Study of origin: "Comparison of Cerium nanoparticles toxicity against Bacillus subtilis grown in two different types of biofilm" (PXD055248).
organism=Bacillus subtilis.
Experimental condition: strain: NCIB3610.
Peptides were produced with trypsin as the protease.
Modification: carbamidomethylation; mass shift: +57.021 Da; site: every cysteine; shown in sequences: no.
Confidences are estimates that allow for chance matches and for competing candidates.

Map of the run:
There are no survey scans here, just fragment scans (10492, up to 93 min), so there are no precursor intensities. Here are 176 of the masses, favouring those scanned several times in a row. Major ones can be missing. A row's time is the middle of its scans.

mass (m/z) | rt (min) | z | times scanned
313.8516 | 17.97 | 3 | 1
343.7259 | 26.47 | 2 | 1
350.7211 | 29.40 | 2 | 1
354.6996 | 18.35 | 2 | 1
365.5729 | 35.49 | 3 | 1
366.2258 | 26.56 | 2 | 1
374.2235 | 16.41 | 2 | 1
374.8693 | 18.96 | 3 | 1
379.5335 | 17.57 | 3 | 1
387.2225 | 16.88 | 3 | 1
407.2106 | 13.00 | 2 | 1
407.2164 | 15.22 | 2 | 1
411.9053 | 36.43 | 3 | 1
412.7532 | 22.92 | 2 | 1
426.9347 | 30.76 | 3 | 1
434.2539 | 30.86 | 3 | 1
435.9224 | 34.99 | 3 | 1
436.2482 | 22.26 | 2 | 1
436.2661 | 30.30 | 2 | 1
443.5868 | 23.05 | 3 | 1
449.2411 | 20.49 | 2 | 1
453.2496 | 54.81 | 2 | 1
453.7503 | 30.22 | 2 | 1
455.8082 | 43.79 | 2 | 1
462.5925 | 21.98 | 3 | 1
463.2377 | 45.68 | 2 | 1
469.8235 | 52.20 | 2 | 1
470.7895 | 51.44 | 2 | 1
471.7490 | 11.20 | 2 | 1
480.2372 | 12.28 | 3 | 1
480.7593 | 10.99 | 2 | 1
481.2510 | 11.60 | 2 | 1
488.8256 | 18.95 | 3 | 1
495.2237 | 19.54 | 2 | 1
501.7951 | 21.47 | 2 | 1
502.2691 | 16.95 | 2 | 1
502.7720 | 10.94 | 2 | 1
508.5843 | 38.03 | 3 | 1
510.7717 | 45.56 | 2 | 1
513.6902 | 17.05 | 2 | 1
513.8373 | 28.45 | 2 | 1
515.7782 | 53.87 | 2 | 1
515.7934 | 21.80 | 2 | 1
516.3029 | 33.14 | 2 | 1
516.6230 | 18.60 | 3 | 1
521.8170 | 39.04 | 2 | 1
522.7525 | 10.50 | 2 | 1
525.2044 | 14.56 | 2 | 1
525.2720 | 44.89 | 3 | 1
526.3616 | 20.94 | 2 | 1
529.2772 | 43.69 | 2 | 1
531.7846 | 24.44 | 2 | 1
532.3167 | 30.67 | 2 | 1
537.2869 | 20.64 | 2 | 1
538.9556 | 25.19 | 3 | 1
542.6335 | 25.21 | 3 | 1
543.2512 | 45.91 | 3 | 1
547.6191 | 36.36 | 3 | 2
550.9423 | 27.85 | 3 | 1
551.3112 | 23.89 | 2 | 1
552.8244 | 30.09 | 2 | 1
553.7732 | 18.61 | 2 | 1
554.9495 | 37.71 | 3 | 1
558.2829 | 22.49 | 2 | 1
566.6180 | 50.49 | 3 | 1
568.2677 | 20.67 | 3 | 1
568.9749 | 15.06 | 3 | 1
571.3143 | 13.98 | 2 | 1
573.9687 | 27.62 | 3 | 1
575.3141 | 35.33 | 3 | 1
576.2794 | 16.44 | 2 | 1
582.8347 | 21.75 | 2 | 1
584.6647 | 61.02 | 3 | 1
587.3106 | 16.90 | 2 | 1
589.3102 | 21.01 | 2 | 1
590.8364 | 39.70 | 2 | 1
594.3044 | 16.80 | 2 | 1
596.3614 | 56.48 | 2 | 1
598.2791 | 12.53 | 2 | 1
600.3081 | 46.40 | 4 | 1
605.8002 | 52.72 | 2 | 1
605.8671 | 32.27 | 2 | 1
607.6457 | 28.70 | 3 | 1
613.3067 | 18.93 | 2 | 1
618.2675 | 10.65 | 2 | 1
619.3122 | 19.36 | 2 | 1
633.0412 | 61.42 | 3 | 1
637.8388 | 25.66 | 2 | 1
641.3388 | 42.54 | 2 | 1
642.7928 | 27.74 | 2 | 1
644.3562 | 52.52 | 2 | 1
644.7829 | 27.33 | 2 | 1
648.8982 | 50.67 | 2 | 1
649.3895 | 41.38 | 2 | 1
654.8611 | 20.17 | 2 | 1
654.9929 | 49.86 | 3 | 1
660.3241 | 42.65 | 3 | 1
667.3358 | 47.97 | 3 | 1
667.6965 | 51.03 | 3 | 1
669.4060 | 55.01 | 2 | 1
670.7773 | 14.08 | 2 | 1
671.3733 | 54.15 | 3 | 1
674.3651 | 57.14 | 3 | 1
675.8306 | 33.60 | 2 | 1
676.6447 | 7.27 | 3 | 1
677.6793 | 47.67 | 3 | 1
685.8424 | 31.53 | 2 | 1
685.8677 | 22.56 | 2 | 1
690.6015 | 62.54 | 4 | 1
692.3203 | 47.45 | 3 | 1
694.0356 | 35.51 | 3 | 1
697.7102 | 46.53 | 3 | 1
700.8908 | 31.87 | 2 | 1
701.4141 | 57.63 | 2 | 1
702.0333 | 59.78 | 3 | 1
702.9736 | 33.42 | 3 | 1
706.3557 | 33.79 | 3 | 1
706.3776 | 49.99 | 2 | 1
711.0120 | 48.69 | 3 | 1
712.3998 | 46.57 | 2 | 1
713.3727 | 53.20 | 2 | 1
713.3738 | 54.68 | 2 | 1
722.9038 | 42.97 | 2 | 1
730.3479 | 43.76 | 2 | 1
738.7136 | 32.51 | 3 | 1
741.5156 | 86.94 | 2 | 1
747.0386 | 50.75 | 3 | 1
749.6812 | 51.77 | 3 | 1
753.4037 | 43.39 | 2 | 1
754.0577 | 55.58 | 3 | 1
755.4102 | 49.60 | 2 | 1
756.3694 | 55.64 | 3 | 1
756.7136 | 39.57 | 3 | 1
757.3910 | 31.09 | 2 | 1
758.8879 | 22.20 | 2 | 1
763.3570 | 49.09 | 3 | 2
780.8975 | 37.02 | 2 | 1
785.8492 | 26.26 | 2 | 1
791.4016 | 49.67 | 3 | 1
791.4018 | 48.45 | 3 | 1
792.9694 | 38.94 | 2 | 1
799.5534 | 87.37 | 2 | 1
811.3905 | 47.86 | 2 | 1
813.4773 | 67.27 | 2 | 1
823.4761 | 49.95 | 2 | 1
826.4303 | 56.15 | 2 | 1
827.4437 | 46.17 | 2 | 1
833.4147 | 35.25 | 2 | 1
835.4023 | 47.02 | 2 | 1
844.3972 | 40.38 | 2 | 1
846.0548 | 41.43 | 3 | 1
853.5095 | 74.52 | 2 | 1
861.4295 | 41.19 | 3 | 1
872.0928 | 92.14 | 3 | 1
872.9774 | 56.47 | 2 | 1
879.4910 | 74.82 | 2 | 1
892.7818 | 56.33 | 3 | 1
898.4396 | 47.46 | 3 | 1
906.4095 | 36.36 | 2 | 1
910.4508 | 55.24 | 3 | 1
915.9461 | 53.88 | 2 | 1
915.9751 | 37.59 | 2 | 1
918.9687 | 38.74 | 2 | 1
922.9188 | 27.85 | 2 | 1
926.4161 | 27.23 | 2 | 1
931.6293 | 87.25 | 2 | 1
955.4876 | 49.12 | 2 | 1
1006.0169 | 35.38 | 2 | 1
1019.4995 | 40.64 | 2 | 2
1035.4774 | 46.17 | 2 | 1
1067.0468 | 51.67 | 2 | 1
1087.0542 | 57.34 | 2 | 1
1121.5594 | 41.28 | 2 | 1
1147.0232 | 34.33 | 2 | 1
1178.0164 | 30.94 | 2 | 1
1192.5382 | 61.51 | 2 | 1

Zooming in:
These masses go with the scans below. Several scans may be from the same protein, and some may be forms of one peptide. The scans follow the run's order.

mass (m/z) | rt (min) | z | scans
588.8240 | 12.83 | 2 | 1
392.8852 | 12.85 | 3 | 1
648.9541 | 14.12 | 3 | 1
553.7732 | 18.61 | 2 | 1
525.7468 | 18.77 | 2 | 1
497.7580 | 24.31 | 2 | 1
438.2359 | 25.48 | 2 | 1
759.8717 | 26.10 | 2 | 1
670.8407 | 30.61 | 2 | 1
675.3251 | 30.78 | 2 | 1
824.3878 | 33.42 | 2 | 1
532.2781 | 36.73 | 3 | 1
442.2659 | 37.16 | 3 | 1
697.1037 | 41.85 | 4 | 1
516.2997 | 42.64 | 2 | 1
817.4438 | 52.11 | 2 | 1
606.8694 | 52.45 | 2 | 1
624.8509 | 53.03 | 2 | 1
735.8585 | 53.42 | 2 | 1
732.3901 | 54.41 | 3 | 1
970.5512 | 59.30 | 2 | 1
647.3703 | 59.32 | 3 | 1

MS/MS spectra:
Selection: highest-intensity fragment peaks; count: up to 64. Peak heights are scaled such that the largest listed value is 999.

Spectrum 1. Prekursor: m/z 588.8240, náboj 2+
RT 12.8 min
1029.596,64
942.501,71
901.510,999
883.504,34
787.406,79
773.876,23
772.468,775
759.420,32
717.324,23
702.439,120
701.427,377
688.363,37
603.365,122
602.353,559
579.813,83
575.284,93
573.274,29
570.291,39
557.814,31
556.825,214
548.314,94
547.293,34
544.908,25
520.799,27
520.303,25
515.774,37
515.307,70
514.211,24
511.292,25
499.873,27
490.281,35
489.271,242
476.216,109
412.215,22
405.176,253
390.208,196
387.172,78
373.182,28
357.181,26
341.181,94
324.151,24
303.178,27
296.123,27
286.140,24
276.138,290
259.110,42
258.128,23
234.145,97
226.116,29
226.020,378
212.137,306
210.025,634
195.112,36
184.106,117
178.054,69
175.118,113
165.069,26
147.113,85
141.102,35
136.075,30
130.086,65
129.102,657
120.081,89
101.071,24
Explained peaks: 175.118 is y1, 212.137 is b2-64, 258.128 is b2-18, 259.110 is b2-17, 276.138 is b2, 303.178 is y3, 341.181 is b3-64, 373.182 is y4-17, 387.172 is b3-18, 390.208 is y4, 405.176 is b3, 412.215 is b4-64, 476.216 is b4, 489.271 is y5, 515.307 is y10^2+, 547.293 is a5, 556.825 is parent-64^2+, 575.284 is b5, 579.813 is parent-18^2+, 602.353 is y6, 688.363 is b6, 701.427 is y7, 772.468 is y8, 883.504 is y9-18, 901.510 is y9, 1029.596 is y10
Candidate sequences:
#1 M(+15.99)KEAVIVSGAR - 0.99

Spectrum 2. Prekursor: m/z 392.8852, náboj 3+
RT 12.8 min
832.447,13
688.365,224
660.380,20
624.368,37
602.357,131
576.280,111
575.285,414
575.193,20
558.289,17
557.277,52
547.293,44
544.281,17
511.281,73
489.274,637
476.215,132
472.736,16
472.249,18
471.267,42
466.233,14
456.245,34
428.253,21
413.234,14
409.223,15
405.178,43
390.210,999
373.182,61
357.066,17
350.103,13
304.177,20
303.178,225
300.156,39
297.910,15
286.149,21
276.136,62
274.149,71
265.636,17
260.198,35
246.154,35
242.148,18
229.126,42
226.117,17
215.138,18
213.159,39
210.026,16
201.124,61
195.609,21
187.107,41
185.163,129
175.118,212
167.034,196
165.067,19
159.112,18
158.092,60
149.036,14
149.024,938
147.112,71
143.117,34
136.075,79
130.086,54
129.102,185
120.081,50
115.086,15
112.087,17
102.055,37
Same neutral mass as scan 1, in a different charge state and at about the same time. Recurring here: scan 1's b4, b5, b6, y1, y3, y4, y5 and y6.
Explained peaks: 102.055 is imm(E), 112.087 is imm(R-17), 158.092 is y1-17, 159.112 is int VS-28, 175.118 is y1, 185.163 is int VI-28, 187.107 is int VS, 195.609 is y4^2+, 213.159 is int VI, 229.126 is y2-17, 246.154 is y2, 276.136 is b2, 286.149 is y3-17, 300.156 is int EAV, 303.178 is y3, 373.182 is y4-17, 390.210 is y4, 405.178 is b3, 471.267 is y5-18, 472.249 is y5-17, 476.215 is b4, 489.274 is y5, 511.281 is b5-64, 557.277 is b5-18, 575.285 is b5, 602.357 is y6, 624.368 is b6-64, 688.365 is b6
Candidate sequences:
#1 M(+15.99)KEAVIVSGAR - 0.98

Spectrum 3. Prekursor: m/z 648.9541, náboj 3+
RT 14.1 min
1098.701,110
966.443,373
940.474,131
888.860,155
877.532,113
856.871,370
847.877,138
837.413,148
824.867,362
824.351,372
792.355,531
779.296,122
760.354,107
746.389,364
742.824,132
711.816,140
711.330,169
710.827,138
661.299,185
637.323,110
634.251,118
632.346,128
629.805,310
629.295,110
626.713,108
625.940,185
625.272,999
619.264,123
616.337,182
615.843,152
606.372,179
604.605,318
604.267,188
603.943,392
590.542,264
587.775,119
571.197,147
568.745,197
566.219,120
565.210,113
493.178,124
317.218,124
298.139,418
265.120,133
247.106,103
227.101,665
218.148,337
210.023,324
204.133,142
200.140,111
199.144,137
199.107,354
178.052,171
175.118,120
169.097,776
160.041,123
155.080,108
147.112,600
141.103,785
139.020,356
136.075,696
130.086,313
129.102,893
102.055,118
Explained peaks: 102.055 is imm(E), 129.102 is y1-18, 130.086 is y1-17, 136.075 is imm(Y), 141.103 is a2, 147.112 is y1, 169.097 is b2, 200.140 is y2-18, 218.148 is y2, 298.139 is b3, 317.218 is y3, 587.775 is y11^2+, 625.272 is y16^3+, 629.295 is y12-64^2+, 661.299 is y12^2+, 710.827 is y13-64^2+, 711.330 is y13-64^2+ iso1, 742.824 is y13^2+, 746.389 is y7, 792.355 is y14-64^2+, 824.351 is y14^2+, 856.871 is y15-64^2+, 888.860 is y15^2+, 940.474 is y9
Candidate sequences:
#1 APEYYM(+15.99)SM(+15.99)GHTAEQVAK - 0.99

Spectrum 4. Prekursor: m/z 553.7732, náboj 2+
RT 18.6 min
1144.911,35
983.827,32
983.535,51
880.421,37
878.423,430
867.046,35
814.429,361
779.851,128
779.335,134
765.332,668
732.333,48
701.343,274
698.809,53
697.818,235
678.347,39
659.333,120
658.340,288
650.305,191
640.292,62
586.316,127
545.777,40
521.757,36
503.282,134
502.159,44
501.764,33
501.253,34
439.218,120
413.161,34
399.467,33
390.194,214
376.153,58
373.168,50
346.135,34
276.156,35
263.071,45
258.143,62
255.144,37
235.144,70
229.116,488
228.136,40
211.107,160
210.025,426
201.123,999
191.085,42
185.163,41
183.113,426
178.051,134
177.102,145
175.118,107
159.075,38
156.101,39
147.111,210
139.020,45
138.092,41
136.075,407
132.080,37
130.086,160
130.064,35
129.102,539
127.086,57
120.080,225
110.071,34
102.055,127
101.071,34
Explained peaks: 102.055 is a1, 129.102 is y1-18, 130.086 is y1-17, 147.111 is y1, 201.123 is a2, 211.107 is b2-18, 229.116 is b2, 258.143 is y2-18, 276.156 is y2, 373.168 is y3-17, 390.194 is y3, 439.218 is b4-18, 503.282 is y4, 586.316 is y5-64, 650.305 is y5, 701.343 is y6-64, 765.332 is y6, 878.423 is y7
Candidate sequences:
#1 EVIDM(+15.99)INEK - 0.99

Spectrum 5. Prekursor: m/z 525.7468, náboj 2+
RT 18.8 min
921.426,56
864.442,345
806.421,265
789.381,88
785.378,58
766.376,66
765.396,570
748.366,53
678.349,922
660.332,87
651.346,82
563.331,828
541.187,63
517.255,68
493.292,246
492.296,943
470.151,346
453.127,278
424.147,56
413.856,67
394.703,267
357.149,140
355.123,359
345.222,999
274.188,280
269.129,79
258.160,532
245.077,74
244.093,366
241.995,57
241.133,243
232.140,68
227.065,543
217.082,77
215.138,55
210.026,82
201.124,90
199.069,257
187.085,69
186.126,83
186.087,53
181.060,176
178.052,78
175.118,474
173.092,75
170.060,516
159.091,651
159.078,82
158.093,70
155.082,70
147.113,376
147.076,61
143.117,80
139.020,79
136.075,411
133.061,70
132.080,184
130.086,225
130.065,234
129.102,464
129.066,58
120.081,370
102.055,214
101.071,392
Explained peaks: 101.071 is imm(Q), 102.055 is a1, 120.081 is imm(F), 158.093 is y1-17, 175.118 is y1, 217.082 is a2, 227.065 is b2-18, 244.093 is int DQ, 245.077 is b2, 274.188 is y2, 345.222 is y3, 355.123 is b3-18, 394.703 is y7-18^2+, 470.151 is b4-18, 492.296 is y4, 541.187 is b5-18, 563.331 is y5, 678.349 is y6, 789.381 is y7-17, 806.421 is y7, 921.426 is y8
Candidate sequences:
#1 EDQDAFAVR - 0.99

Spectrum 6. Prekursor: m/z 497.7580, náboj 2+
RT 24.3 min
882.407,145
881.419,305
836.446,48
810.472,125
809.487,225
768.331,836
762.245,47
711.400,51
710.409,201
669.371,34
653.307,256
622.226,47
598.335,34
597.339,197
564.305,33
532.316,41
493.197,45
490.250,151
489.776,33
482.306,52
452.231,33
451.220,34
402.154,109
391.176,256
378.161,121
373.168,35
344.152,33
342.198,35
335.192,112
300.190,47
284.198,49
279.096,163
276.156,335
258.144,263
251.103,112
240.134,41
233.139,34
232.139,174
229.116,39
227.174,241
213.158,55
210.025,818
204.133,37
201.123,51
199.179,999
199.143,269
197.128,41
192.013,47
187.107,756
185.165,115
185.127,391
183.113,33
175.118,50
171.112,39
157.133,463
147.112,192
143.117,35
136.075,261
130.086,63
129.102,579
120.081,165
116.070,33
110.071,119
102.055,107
Explained peaks: 102.055 is imm(E), 129.102 is y1-18, 130.086 is y1-17, 136.075 is imm(Y), 147.112 is y1, 199.179 is a2, 227.174 is b2, 258.144 is y2-18, 276.156 is y2, 342.198 is b3, 373.168 is y3-18, 378.161 is int DYV, 391.176 is y3, 490.250 is y4, 653.307 is y5, 768.331 is y6, 881.419 is y7
Candidate sequences:
#1 LLDYVDEK - 0.99

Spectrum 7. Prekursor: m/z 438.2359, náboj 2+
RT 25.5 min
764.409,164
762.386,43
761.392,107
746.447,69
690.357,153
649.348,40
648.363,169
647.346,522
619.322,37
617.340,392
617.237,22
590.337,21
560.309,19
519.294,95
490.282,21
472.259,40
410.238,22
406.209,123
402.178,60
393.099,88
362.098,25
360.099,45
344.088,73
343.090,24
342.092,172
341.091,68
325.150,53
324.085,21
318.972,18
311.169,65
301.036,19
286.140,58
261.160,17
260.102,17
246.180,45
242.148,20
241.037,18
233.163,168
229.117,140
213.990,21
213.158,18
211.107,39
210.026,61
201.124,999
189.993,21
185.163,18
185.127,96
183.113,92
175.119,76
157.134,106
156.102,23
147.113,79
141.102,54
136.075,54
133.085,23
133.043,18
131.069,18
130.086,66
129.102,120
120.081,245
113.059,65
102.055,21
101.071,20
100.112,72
Explained peaks: 129.102 is y1-18, 130.086 is y1-17, 133.043 is imm(C(cam)), 147.113 is y1, 201.124 is a2, 211.107 is b2-18, 229.117 is b2, 242.148 is int LGA, 246.180 is y2, 286.140 is b3, 402.178 is int GAIC, 406.209 is y3, 519.294 is y4, 590.337 is y5, 647.346 is y6
Candidate sequences:
#1 DLGAICVK - 0.99

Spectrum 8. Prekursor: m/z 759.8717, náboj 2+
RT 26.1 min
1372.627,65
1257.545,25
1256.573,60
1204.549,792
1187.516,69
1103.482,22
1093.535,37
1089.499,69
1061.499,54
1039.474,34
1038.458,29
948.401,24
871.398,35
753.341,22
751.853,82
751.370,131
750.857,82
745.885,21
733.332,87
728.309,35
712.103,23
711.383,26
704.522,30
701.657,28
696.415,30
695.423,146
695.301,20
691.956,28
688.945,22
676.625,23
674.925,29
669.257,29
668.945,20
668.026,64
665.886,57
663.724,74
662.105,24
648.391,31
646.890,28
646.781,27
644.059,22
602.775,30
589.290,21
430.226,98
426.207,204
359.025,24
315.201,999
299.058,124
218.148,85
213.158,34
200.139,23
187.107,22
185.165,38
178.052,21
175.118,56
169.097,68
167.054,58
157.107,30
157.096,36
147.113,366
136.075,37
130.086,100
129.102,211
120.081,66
Explained peaks: 120.081 is imm(F), 129.102 is y1-18, 130.086 is y1-17, 147.113 is y1, 169.097 is int PA, 200.139 is y2-18, 218.148 is y2, 315.201 is y3, 426.207 is b4, 430.226 is y4, 602.775 is b11^2+, 711.383 is b7, 750.857 is parent-18^2+, 751.370 is parent-17^2+, 871.398 is b8, 1089.499 is b10, 1093.535 is y10, 1187.516 is b11-17, 1204.549 is b11, 1372.627 is b13
Candidate sequences:
#1 RPGDIATCFADPAK - 0.99

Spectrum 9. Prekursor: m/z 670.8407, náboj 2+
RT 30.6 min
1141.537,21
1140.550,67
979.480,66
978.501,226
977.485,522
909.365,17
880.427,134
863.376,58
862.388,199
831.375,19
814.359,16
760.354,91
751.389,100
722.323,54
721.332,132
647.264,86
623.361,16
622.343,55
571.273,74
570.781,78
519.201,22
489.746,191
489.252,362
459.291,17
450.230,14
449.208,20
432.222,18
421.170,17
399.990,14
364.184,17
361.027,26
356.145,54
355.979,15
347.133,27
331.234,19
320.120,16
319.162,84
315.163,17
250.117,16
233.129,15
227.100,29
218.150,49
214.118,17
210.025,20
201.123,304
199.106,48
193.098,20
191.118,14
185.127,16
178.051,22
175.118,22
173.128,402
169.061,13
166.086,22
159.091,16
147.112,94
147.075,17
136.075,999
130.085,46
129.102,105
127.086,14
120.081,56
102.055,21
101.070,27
Explained peaks: 101.070 is imm(Q), 102.055 is imm(E), 129.102 is y1-18, 130.085 is y1-17, 136.075 is imm(Y), 147.112 is y1, 173.128 is a2, 185.127 is int IA, 199.106 is int PE-28, 201.123 is b2, 218.150 is y2, 227.100 is int PE, 331.234 is y3, 356.145 is int PEE, 364.184 is b3, 421.170 is int EYQ, 459.291 is y4, 489.252 is y8^2+, 570.781 is y9^2+, 647.264 is int PEEYQ, 751.389 is y6, 760.354 is int PEEYQI, 880.427 is y7, 977.485 is y8, 1140.550 is y9
Candidate sequences:
#1 SLYPEEYQIAK - 0.99

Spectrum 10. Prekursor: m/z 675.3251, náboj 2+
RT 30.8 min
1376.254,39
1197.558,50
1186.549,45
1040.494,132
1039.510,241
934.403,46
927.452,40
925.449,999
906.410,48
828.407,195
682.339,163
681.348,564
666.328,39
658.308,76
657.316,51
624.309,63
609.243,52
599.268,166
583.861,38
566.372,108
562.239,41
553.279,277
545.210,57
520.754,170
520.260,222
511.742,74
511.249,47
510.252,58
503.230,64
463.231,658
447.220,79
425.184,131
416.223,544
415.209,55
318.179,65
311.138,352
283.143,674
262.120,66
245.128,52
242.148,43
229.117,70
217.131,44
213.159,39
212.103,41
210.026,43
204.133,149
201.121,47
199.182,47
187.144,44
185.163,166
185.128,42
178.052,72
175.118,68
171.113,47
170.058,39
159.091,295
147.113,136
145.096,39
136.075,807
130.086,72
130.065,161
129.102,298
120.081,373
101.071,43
Explained peaks: 120.081 is imm(F), 136.075 is imm(Y), 175.118 is y1, 212.103 is int NP, 217.131 is int PF-28, 245.128 is int PF, 262.120 is int FN, 283.143 is a2, 311.138 is b2, 416.223 is y4, 425.184 is b3, 463.231 is y9^2+, 511.249 is y10-18^2+, 511.742 is y10-17^2+, 520.260 is y10^2+, 553.279 is y5, 666.328 is parent-18^2+, 681.348 is y7, 828.407 is y8, 925.449 is y9, 934.403 is b8, 1039.510 is y10
Candidate sequences:
#1 YFNPFGAHPSGR - 0.99

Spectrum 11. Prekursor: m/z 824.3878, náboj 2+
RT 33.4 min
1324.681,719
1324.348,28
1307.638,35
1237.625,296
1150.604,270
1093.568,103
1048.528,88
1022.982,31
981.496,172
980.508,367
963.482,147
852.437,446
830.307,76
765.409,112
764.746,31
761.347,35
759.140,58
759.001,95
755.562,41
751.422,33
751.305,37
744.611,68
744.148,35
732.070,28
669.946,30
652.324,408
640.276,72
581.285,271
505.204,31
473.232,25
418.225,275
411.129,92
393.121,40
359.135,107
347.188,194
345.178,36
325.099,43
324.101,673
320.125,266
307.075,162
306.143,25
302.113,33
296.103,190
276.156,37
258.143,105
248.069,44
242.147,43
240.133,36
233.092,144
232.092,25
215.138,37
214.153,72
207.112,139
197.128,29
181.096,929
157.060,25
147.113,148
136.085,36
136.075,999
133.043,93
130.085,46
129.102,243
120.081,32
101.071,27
Explained peaks: 101.071 is imm(Q), 129.102 is y1-18, 130.085 is y1-17, 133.043 is imm(C(cam)), 136.075 is imm(Y), 147.113 is y1, 214.153 is int LQ-28, 232.092 is int SSG, 242.147 is int LQ, 248.069 is int CS, 258.143 is y2-18, 276.156 is y2, 296.103 is a2, 306.143 is int AYA, 324.101 is b2, 347.188 is y3, 393.121 is b3-18, 411.129 is b3, 418.225 is y4, 581.285 is y5, 652.324 is y6, 765.409 is y7, 852.437 is y8, 963.482 is y9-17, 980.508 is y9, 1093.568 is y10, 1150.604 is y11, 1237.625 is y12, 1307.638 is y13-17, 1324.681 is y13
Candidate sequences:
#1 YCSSGLQSIAYAAEK - 0.99

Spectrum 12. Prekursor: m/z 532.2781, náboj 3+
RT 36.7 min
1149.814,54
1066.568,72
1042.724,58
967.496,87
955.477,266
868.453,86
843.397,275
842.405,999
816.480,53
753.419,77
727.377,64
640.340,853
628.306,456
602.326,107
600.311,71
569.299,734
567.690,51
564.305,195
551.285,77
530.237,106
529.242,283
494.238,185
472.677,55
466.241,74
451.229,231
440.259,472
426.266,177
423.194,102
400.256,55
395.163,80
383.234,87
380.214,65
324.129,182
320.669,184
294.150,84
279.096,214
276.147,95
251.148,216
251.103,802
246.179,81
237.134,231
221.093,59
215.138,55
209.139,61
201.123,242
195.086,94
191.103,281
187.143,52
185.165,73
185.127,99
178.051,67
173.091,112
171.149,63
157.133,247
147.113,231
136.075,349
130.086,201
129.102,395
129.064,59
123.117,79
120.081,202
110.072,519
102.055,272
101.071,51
Explained peaks: 102.055 is imm(E), 110.072 is imm(H), 129.102 is y1-18, 130.086 is y1-17, 136.075 is imm(Y), 147.113 is y1, 157.133 is int LA-28, 185.127 is int LA, 195.086 is int GH, 209.139 is int HV-28, 237.134 is int HV, 246.179 is y2, 251.103 is a2, 251.148 is int IH, 276.147 is y5-18^2+, 279.096 is b2, 320.669 is y6^2+, 324.129 is int EGH, 383.234 is y3, 395.163 is int AEGH, 423.194 is int EGHV, 440.259 is y4, 451.229 is int HVVD, 529.242 is b4, 551.285 is y5-18, 569.299 is y5, 600.311 is a5, 602.326 is y11^2+, 628.306 is b5, 640.340 is y6, 727.377 is b6, 753.419 is y7, 842.405 is b7, 868.453 is y8, 955.477 is b8, 1066.568 is y10
Candidate sequences:
#1 DYIHVVDLAEGHVK - 0.99

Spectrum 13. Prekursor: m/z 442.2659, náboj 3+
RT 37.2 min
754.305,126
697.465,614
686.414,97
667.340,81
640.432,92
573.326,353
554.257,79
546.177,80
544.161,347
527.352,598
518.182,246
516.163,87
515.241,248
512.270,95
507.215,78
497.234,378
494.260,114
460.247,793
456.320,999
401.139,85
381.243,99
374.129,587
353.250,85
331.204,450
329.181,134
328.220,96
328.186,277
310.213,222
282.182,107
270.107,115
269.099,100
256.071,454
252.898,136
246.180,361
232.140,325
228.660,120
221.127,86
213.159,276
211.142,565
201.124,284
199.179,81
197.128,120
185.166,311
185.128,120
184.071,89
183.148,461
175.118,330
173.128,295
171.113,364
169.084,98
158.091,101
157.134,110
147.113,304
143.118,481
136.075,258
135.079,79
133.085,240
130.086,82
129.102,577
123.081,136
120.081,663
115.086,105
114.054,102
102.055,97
Explained peaks: 102.055 is a1, 129.102 is y1-18, 130.086 is y1-17, 147.113 is y1, 228.660 is y4^2+, 246.180 is y2, 310.213 is int PLV, 329.181 is b3, 456.320 is y4, 497.234 is b5-18, 515.241 is b5, 527.352 is y5, 640.432 is y6, 667.340 is b7-18, 697.465 is y7
Candidate sequences:
#1 EKADALGLAPLVK - 0.99

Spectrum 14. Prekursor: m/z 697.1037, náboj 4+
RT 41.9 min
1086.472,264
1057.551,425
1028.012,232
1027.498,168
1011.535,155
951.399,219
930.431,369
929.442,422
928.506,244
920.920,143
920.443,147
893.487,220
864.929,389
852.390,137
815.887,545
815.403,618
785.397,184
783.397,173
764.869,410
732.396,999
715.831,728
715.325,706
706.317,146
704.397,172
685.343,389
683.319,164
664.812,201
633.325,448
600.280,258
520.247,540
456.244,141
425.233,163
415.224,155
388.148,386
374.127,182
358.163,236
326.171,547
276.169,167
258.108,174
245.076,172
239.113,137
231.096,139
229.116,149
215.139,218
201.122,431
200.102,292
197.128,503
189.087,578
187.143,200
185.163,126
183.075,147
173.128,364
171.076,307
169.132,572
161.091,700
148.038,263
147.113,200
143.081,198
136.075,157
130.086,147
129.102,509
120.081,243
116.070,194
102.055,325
Explained peaks: 102.055 is imm(E), 120.081 is imm(F), 129.102 is y1-18, 130.086 is y1-17, 147.113 is y1, 169.132 is int VP-28, 173.128 is int VT-28, 197.128 is int VP, 201.122 is int VT, 229.116 is int VE, 231.096 is int TE, 245.076 is int DE, 276.169 is b2, 326.171 is int PVE, 358.163 is int DEI, 415.224 is b7^2+, 456.244 is b8-17^2+, 520.247 is b4, 600.280 is y10^2+, 633.325 is b5, 664.812 is y11^2+, 685.343 is y18^3+, 704.397 is a6, 706.317 is y12-18^2+, 715.325 is y12^2+, 715.831 is y12^2+ iso1, 732.396 is b6, 764.869 is y13^2+, 783.397 is y14-64^2+, 785.397 is y6, 815.403 is y14^2+, 864.929 is y15^2+, 920.443 is y16-18^2+, 920.920 is y16-17^2+, 928.506 is b8, 929.442 is y16^2+, 1027.498 is y18^2+, 1057.551 is b9, 1086.472 is y9
Candidate sequences:
#1 FKDEIVPVEVTVTEIGEDHKPM(+15.99)EK - 0.99

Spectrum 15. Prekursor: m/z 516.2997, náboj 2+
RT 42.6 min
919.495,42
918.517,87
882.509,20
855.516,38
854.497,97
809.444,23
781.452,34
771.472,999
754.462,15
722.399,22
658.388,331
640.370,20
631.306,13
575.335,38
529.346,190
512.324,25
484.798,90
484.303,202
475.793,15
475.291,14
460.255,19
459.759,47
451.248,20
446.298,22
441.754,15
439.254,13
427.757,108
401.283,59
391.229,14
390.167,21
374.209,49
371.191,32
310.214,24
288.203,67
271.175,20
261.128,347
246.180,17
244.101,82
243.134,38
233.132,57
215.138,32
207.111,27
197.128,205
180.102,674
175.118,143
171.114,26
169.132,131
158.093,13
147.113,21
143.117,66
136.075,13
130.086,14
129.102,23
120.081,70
Explained peaks: 158.093 is y1-17, 175.118 is y1, 197.128 is b2-64, 215.138 is int LE-28, 233.132 is a2, 243.134 is int LE, 261.128 is b2, 271.175 is y2-17, 288.203 is y2, 310.214 is b3-64, 371.191 is int LEQ, 374.209 is b3, 390.167 is int M(+15.99)LE, 401.283 is y3, 427.757 is y7-64^2+, 439.254 is b4-64, 451.248 is y7-17^2+, 459.759 is y7^2+, 484.303 is parent-64^2+, 512.324 is y4-17, 529.346 is y4, 631.306 is b5, 640.370 is y5-18, 658.388 is y5, 771.472 is y6, 918.517 is y7
Candidate sequences:
#1 LM(+15.99)LEQILR - 0.99

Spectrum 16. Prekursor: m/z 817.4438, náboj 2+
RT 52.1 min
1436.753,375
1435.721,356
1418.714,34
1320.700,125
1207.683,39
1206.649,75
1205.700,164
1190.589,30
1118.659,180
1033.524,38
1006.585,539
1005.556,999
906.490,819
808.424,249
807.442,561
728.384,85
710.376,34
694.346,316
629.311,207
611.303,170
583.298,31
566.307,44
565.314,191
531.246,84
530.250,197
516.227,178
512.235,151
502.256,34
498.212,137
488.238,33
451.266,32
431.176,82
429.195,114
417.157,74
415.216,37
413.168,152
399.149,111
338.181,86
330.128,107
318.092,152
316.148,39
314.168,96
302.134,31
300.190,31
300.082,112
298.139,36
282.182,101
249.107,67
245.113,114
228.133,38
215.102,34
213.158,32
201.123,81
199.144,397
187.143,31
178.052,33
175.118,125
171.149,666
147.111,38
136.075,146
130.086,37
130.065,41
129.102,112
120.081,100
Explained peaks: 136.075 is imm(Y), 171.149 is a2, 175.118 is y1, 199.144 is b2, 201.123 is int SI, 213.158 is int IV, 215.102 is int VD, 228.133 is int NI, 282.182 is int SIV-18, 298.139 is int DSI-18, 300.082 is int DDS-18, 300.190 is int SIV, 314.168 is b3, 316.148 is int DSI, 318.092 is int DDS, 330.128 is int VDD, 338.181 is y2, 415.216 is int DSIV, 417.157 is int VDDS, 429.195 is b4, 431.176 is int DDSI, 451.266 is y3, 498.212 is b5-18, 516.227 is b5, 565.314 is y4, 611.303 is b6-18, 629.311 is b6, 694.346 is y5, 710.376 is b7-18, 728.384 is b7, 807.442 is y6, 808.424 is parent-18^2+, 906.490 is y7, 1005.556 is y8, 1118.659 is y9, 1205.700 is y10, 1320.700 is y11, 1418.714 is y12-17, 1435.721 is y12
Candidate sequences:
#1 VVDDSIVVIENIYR - 0.99

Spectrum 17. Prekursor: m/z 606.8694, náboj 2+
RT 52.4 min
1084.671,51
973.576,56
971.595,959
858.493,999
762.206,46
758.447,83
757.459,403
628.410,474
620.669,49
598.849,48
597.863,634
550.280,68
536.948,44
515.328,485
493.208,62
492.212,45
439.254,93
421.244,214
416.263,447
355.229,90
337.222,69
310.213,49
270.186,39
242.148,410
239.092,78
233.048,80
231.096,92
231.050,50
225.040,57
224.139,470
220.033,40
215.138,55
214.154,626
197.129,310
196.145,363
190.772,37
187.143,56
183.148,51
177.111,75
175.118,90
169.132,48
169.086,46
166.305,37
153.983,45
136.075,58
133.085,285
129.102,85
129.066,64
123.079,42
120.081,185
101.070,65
Explained peaks: 101.070 is a1, 175.118 is y1, 187.143 is int IT-28, 197.129 is int IT-18, 214.154 is a2, 215.138 is int IT, 224.139 is b2-18, 231.096 is int TE, 242.148 is b2, 337.222 is b3-18, 355.229 is b3, 416.263 is y4, 421.244 is y8-17^2+, 439.254 is b4-17, 515.328 is y5, 597.863 is parent-18^2+, 628.410 is y6, 757.459 is y7, 858.493 is y8, 971.595 is y9, 1084.671 is y10
Candidate sequences:
#1 QLITEIVGLAR - 0.99

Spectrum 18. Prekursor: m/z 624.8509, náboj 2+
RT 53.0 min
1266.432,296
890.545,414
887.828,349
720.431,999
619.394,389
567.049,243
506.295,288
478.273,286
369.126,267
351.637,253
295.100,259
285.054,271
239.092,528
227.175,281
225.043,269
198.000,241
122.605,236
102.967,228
Explained peaks: 619.394 is y5, 720.431 is y6, 890.545 is y8
Candidate sequences:
#1 ASAEGITLAFLR - 0.90

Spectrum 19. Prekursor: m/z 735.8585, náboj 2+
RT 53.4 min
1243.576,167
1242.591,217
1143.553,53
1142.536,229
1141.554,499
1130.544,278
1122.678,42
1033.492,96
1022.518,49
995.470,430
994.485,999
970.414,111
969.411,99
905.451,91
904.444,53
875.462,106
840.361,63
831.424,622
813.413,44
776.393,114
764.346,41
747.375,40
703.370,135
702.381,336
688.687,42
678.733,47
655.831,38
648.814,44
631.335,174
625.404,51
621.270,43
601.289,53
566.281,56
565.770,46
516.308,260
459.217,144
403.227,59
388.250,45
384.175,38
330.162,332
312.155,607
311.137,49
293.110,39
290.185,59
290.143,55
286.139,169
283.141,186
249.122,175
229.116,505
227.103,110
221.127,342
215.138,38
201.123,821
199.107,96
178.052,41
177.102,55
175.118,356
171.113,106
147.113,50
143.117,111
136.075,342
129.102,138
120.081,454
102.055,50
Explained peaks: 102.055 is imm(E), 120.081 is imm(F), 136.075 is imm(Y), 175.118 is y1, 201.123 is a2, 215.138 is int LT, 221.127 is int TF-28, 229.116 is b2, 249.122 is int TF, 283.141 is int FY-28, 290.143 is y2, 293.110 is int YE, 311.137 is int FY, 312.155 is b3-18, 330.162 is b3, 403.227 is y3, 459.217 is b4-18, 516.308 is y4, 631.335 is y5, 702.381 is y6, 813.413 is y7-18, 831.424 is y7, 840.361 is b7, 994.485 is y8, 1141.554 is y9, 1242.591 is y10
Candidate sequences:
#1 DLTFYEADLLDR - 0.99

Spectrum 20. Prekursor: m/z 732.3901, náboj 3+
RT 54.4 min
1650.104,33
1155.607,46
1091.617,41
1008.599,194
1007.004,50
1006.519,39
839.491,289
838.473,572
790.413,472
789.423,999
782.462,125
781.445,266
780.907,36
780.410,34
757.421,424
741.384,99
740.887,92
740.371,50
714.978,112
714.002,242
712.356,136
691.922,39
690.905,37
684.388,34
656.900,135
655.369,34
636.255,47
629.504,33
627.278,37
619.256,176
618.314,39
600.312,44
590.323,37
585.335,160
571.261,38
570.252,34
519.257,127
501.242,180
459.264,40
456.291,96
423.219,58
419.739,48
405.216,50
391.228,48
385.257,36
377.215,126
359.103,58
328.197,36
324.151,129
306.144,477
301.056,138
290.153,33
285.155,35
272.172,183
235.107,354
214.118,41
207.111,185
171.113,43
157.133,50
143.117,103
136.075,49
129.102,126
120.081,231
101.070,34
Explained peaks: 120.081 is imm(F), 143.117 is int AV-28, 171.113 is int AV, 207.111 is a2, 214.118 is int VGG, 235.107 is b2, 272.172 is y2, 285.155 is int AVGG, 306.144 is b3, 377.215 is a4, 385.257 is y3, 391.228 is y7^2+, 405.216 is b4, 419.739 is y8^2+, 423.219 is int VPPE, 456.291 is y4, 501.242 is b6-18, 519.257 is b6, 585.335 is y5, 590.323 is a7, 600.312 is b7-18, 618.314 is b7, 627.278 is int PPEVM(+15.99)G, 740.887 is y14^2+, 741.384 is y14^2+ iso1, 757.421 is y15-64^2+, 780.410 is y15-18^2+, 780.907 is y15-17^2+, 781.445 is y7, 789.423 is y15^2+, 838.473 is y8, 1008.599 is y10, 1091.617 is y11-64, 1155.607 is y11
Candidate sequences:
#1 SFAVGGVPPEVM(+15.99)GIGPVEAIPR - 0.99

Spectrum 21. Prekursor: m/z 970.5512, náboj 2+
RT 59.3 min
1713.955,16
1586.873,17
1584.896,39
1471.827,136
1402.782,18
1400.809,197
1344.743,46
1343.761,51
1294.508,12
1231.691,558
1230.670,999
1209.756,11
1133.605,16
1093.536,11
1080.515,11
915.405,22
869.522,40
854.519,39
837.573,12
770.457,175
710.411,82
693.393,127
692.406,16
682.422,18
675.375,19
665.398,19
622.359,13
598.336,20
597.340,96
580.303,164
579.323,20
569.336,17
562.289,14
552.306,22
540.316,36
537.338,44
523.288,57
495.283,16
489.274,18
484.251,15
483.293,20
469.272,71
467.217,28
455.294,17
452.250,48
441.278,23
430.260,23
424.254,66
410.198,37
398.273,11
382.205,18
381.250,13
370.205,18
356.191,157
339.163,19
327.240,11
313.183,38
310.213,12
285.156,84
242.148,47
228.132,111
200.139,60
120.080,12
Explained peaks: 200.139 is a2, 228.132 is b2, 242.148 is int IGA, 285.156 is b3, 313.183 is int GALA, 339.163 is b4-17, 356.191 is b4, 381.250 is int VPAI, 441.278 is a5, 452.250 is b5-17, 469.272 is b5, 489.274 is y4, 523.288 is b6-17, 540.316 is b6, 569.336 is a7, 579.323 is b7-18, 580.303 is b7-17, 597.340 is b7, 682.422 is a8, 692.406 is b8-18, 693.393 is b8-17, 710.411 is b8, 770.457 is y7, 869.522 is y8, 1133.605 is y10, 1230.670 is y11, 1343.761 is y12, 1400.809 is y13, 1471.827 is y14, 1584.896 is y15
Candidate sequences:
#1 NIGALAGLPYTVPAITVNR - 0.99

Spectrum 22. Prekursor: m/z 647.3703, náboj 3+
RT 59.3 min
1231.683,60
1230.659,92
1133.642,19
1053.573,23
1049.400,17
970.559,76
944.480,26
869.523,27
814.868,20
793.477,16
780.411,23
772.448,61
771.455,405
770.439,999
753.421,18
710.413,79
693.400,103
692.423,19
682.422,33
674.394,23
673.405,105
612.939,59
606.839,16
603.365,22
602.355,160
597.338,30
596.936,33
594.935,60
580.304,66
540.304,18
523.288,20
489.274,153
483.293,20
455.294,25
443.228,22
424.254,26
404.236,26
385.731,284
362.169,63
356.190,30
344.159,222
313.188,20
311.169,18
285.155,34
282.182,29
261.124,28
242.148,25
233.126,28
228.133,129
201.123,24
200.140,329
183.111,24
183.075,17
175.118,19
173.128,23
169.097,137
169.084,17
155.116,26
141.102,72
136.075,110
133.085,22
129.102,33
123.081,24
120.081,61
The same neutral mass as scan 21, in a different charge state and at about the same time. Recurring here: that scan's b3, b4, b6, b7, b8, y4, y7 and y8.
Explained peaks: 136.075 is imm(Y), 141.102 is int PA-28, 169.097 is int PA, 173.128 is int TV-28, 175.118 is y1, 183.111 is int TV-18, 200.140 is a2, 201.123 is int TV, 228.133 is b2, 233.126 is int PY-28, 242.148 is int IGA, 261.124 is int PY, 282.182 is int PAI, 285.155 is b3, 313.188 is int GALA, 344.159 is int PYT-18, 356.190 is b4, 362.169 is int PYT, 385.731 is y7^2+, 489.274 is y4, 523.288 is b6-17, 540.304 is b6, 580.304 is b7-17, 597.338 is b7, 602.355 is y5, 606.839 is y11-18^2+, 673.405 is y6, 682.422 is a8, 693.400 is b8-17, 710.413 is b8, 753.421 is y7-17, 770.439 is y7, 869.523 is y8, 970.559 is y9, 1053.573 is b11-18, 1133.642 is y10
Candidate sequences:
#1 NIGALAGLPYTVPAITVNR - 0.99

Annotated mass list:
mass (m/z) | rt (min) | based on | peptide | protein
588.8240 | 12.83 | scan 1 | M(+15.99)KEAVIVSGAR | fadA
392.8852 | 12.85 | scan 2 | M(+15.99)KEAVIVSGAR | fadA
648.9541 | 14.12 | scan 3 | APEYYM(+15.99)SM(+15.99)GHTAEQVAK | fadA
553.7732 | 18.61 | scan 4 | EVIDM(+15.99)INEK | glcT
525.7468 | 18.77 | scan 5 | EDQDAFAVR | fadA
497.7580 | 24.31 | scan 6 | LLDYVDEK | glcT
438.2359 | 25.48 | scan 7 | DLGAICVK | fadA
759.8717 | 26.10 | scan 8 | RPGDIATCFADPAK | galE
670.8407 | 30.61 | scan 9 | SLYPEEYQIAK | glcT
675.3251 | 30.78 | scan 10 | YFNPFGAHPSGR | galE
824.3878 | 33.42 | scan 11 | YCSSGLQSIAYAAEK | fadA
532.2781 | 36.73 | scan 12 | DYIHVVDLAEGHVK | galE
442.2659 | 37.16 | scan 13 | EKADALGLAPLVK | fadA
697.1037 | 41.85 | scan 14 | FKDEIVPVEVTVTEIGEDHKPM(+15.99)EK | fadA
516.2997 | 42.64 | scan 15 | LM(+15.99)LEQILR | galE
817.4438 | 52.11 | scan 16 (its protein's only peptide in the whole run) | VVDDSIVVIENIYR | swrC (rests on one peptide)
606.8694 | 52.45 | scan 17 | QLITEIVGLAR | ycbJ
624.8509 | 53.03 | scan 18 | ASAEGITLAFLR | ycbJ
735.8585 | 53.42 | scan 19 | DLTFYEADLLDR | galE
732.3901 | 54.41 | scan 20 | SFAVGGVPPEVM(+15.99)GIGPVEAIPR | fadA
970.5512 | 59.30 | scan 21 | NIGALAGLPYTVPAITVNR | fadA
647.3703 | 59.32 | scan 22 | NIGALAGLPYTVPAITVNR | fadA

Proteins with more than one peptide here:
- Scans 1, 2, 3, 5, 7, 11, 13, 14, 20, 21 and 22: 9 peptides of 3-ketoacyl-CoA thiolase (fadA, O32177). These scans cover residues 1-11, 29-36, 70-103, 140-156, 163-171, 185-208, 261-273 and 276-297 of its 391 residues.
- Scans 4, 6 and 9: 3 peptides of PtsGHI operon antiterminator (glcT, O31691). These scans cover residues 66-73 and 128-147 of its 281 residues.
- Scans 8, 10, 12, 15 and 19: 5 peptides of UDP-glucose 4-epimerase (galE, P55180). These scans cover residues 51-62, 153-160, 176-187, 231-244 and 291-304 of its 339 residues.
- Scans 17 and 18: 2 peptides of Uncharacterized protein YcbJ (ycbJ, P42242). These scans cover residues 8-18 and 65-76 of its 306 residues.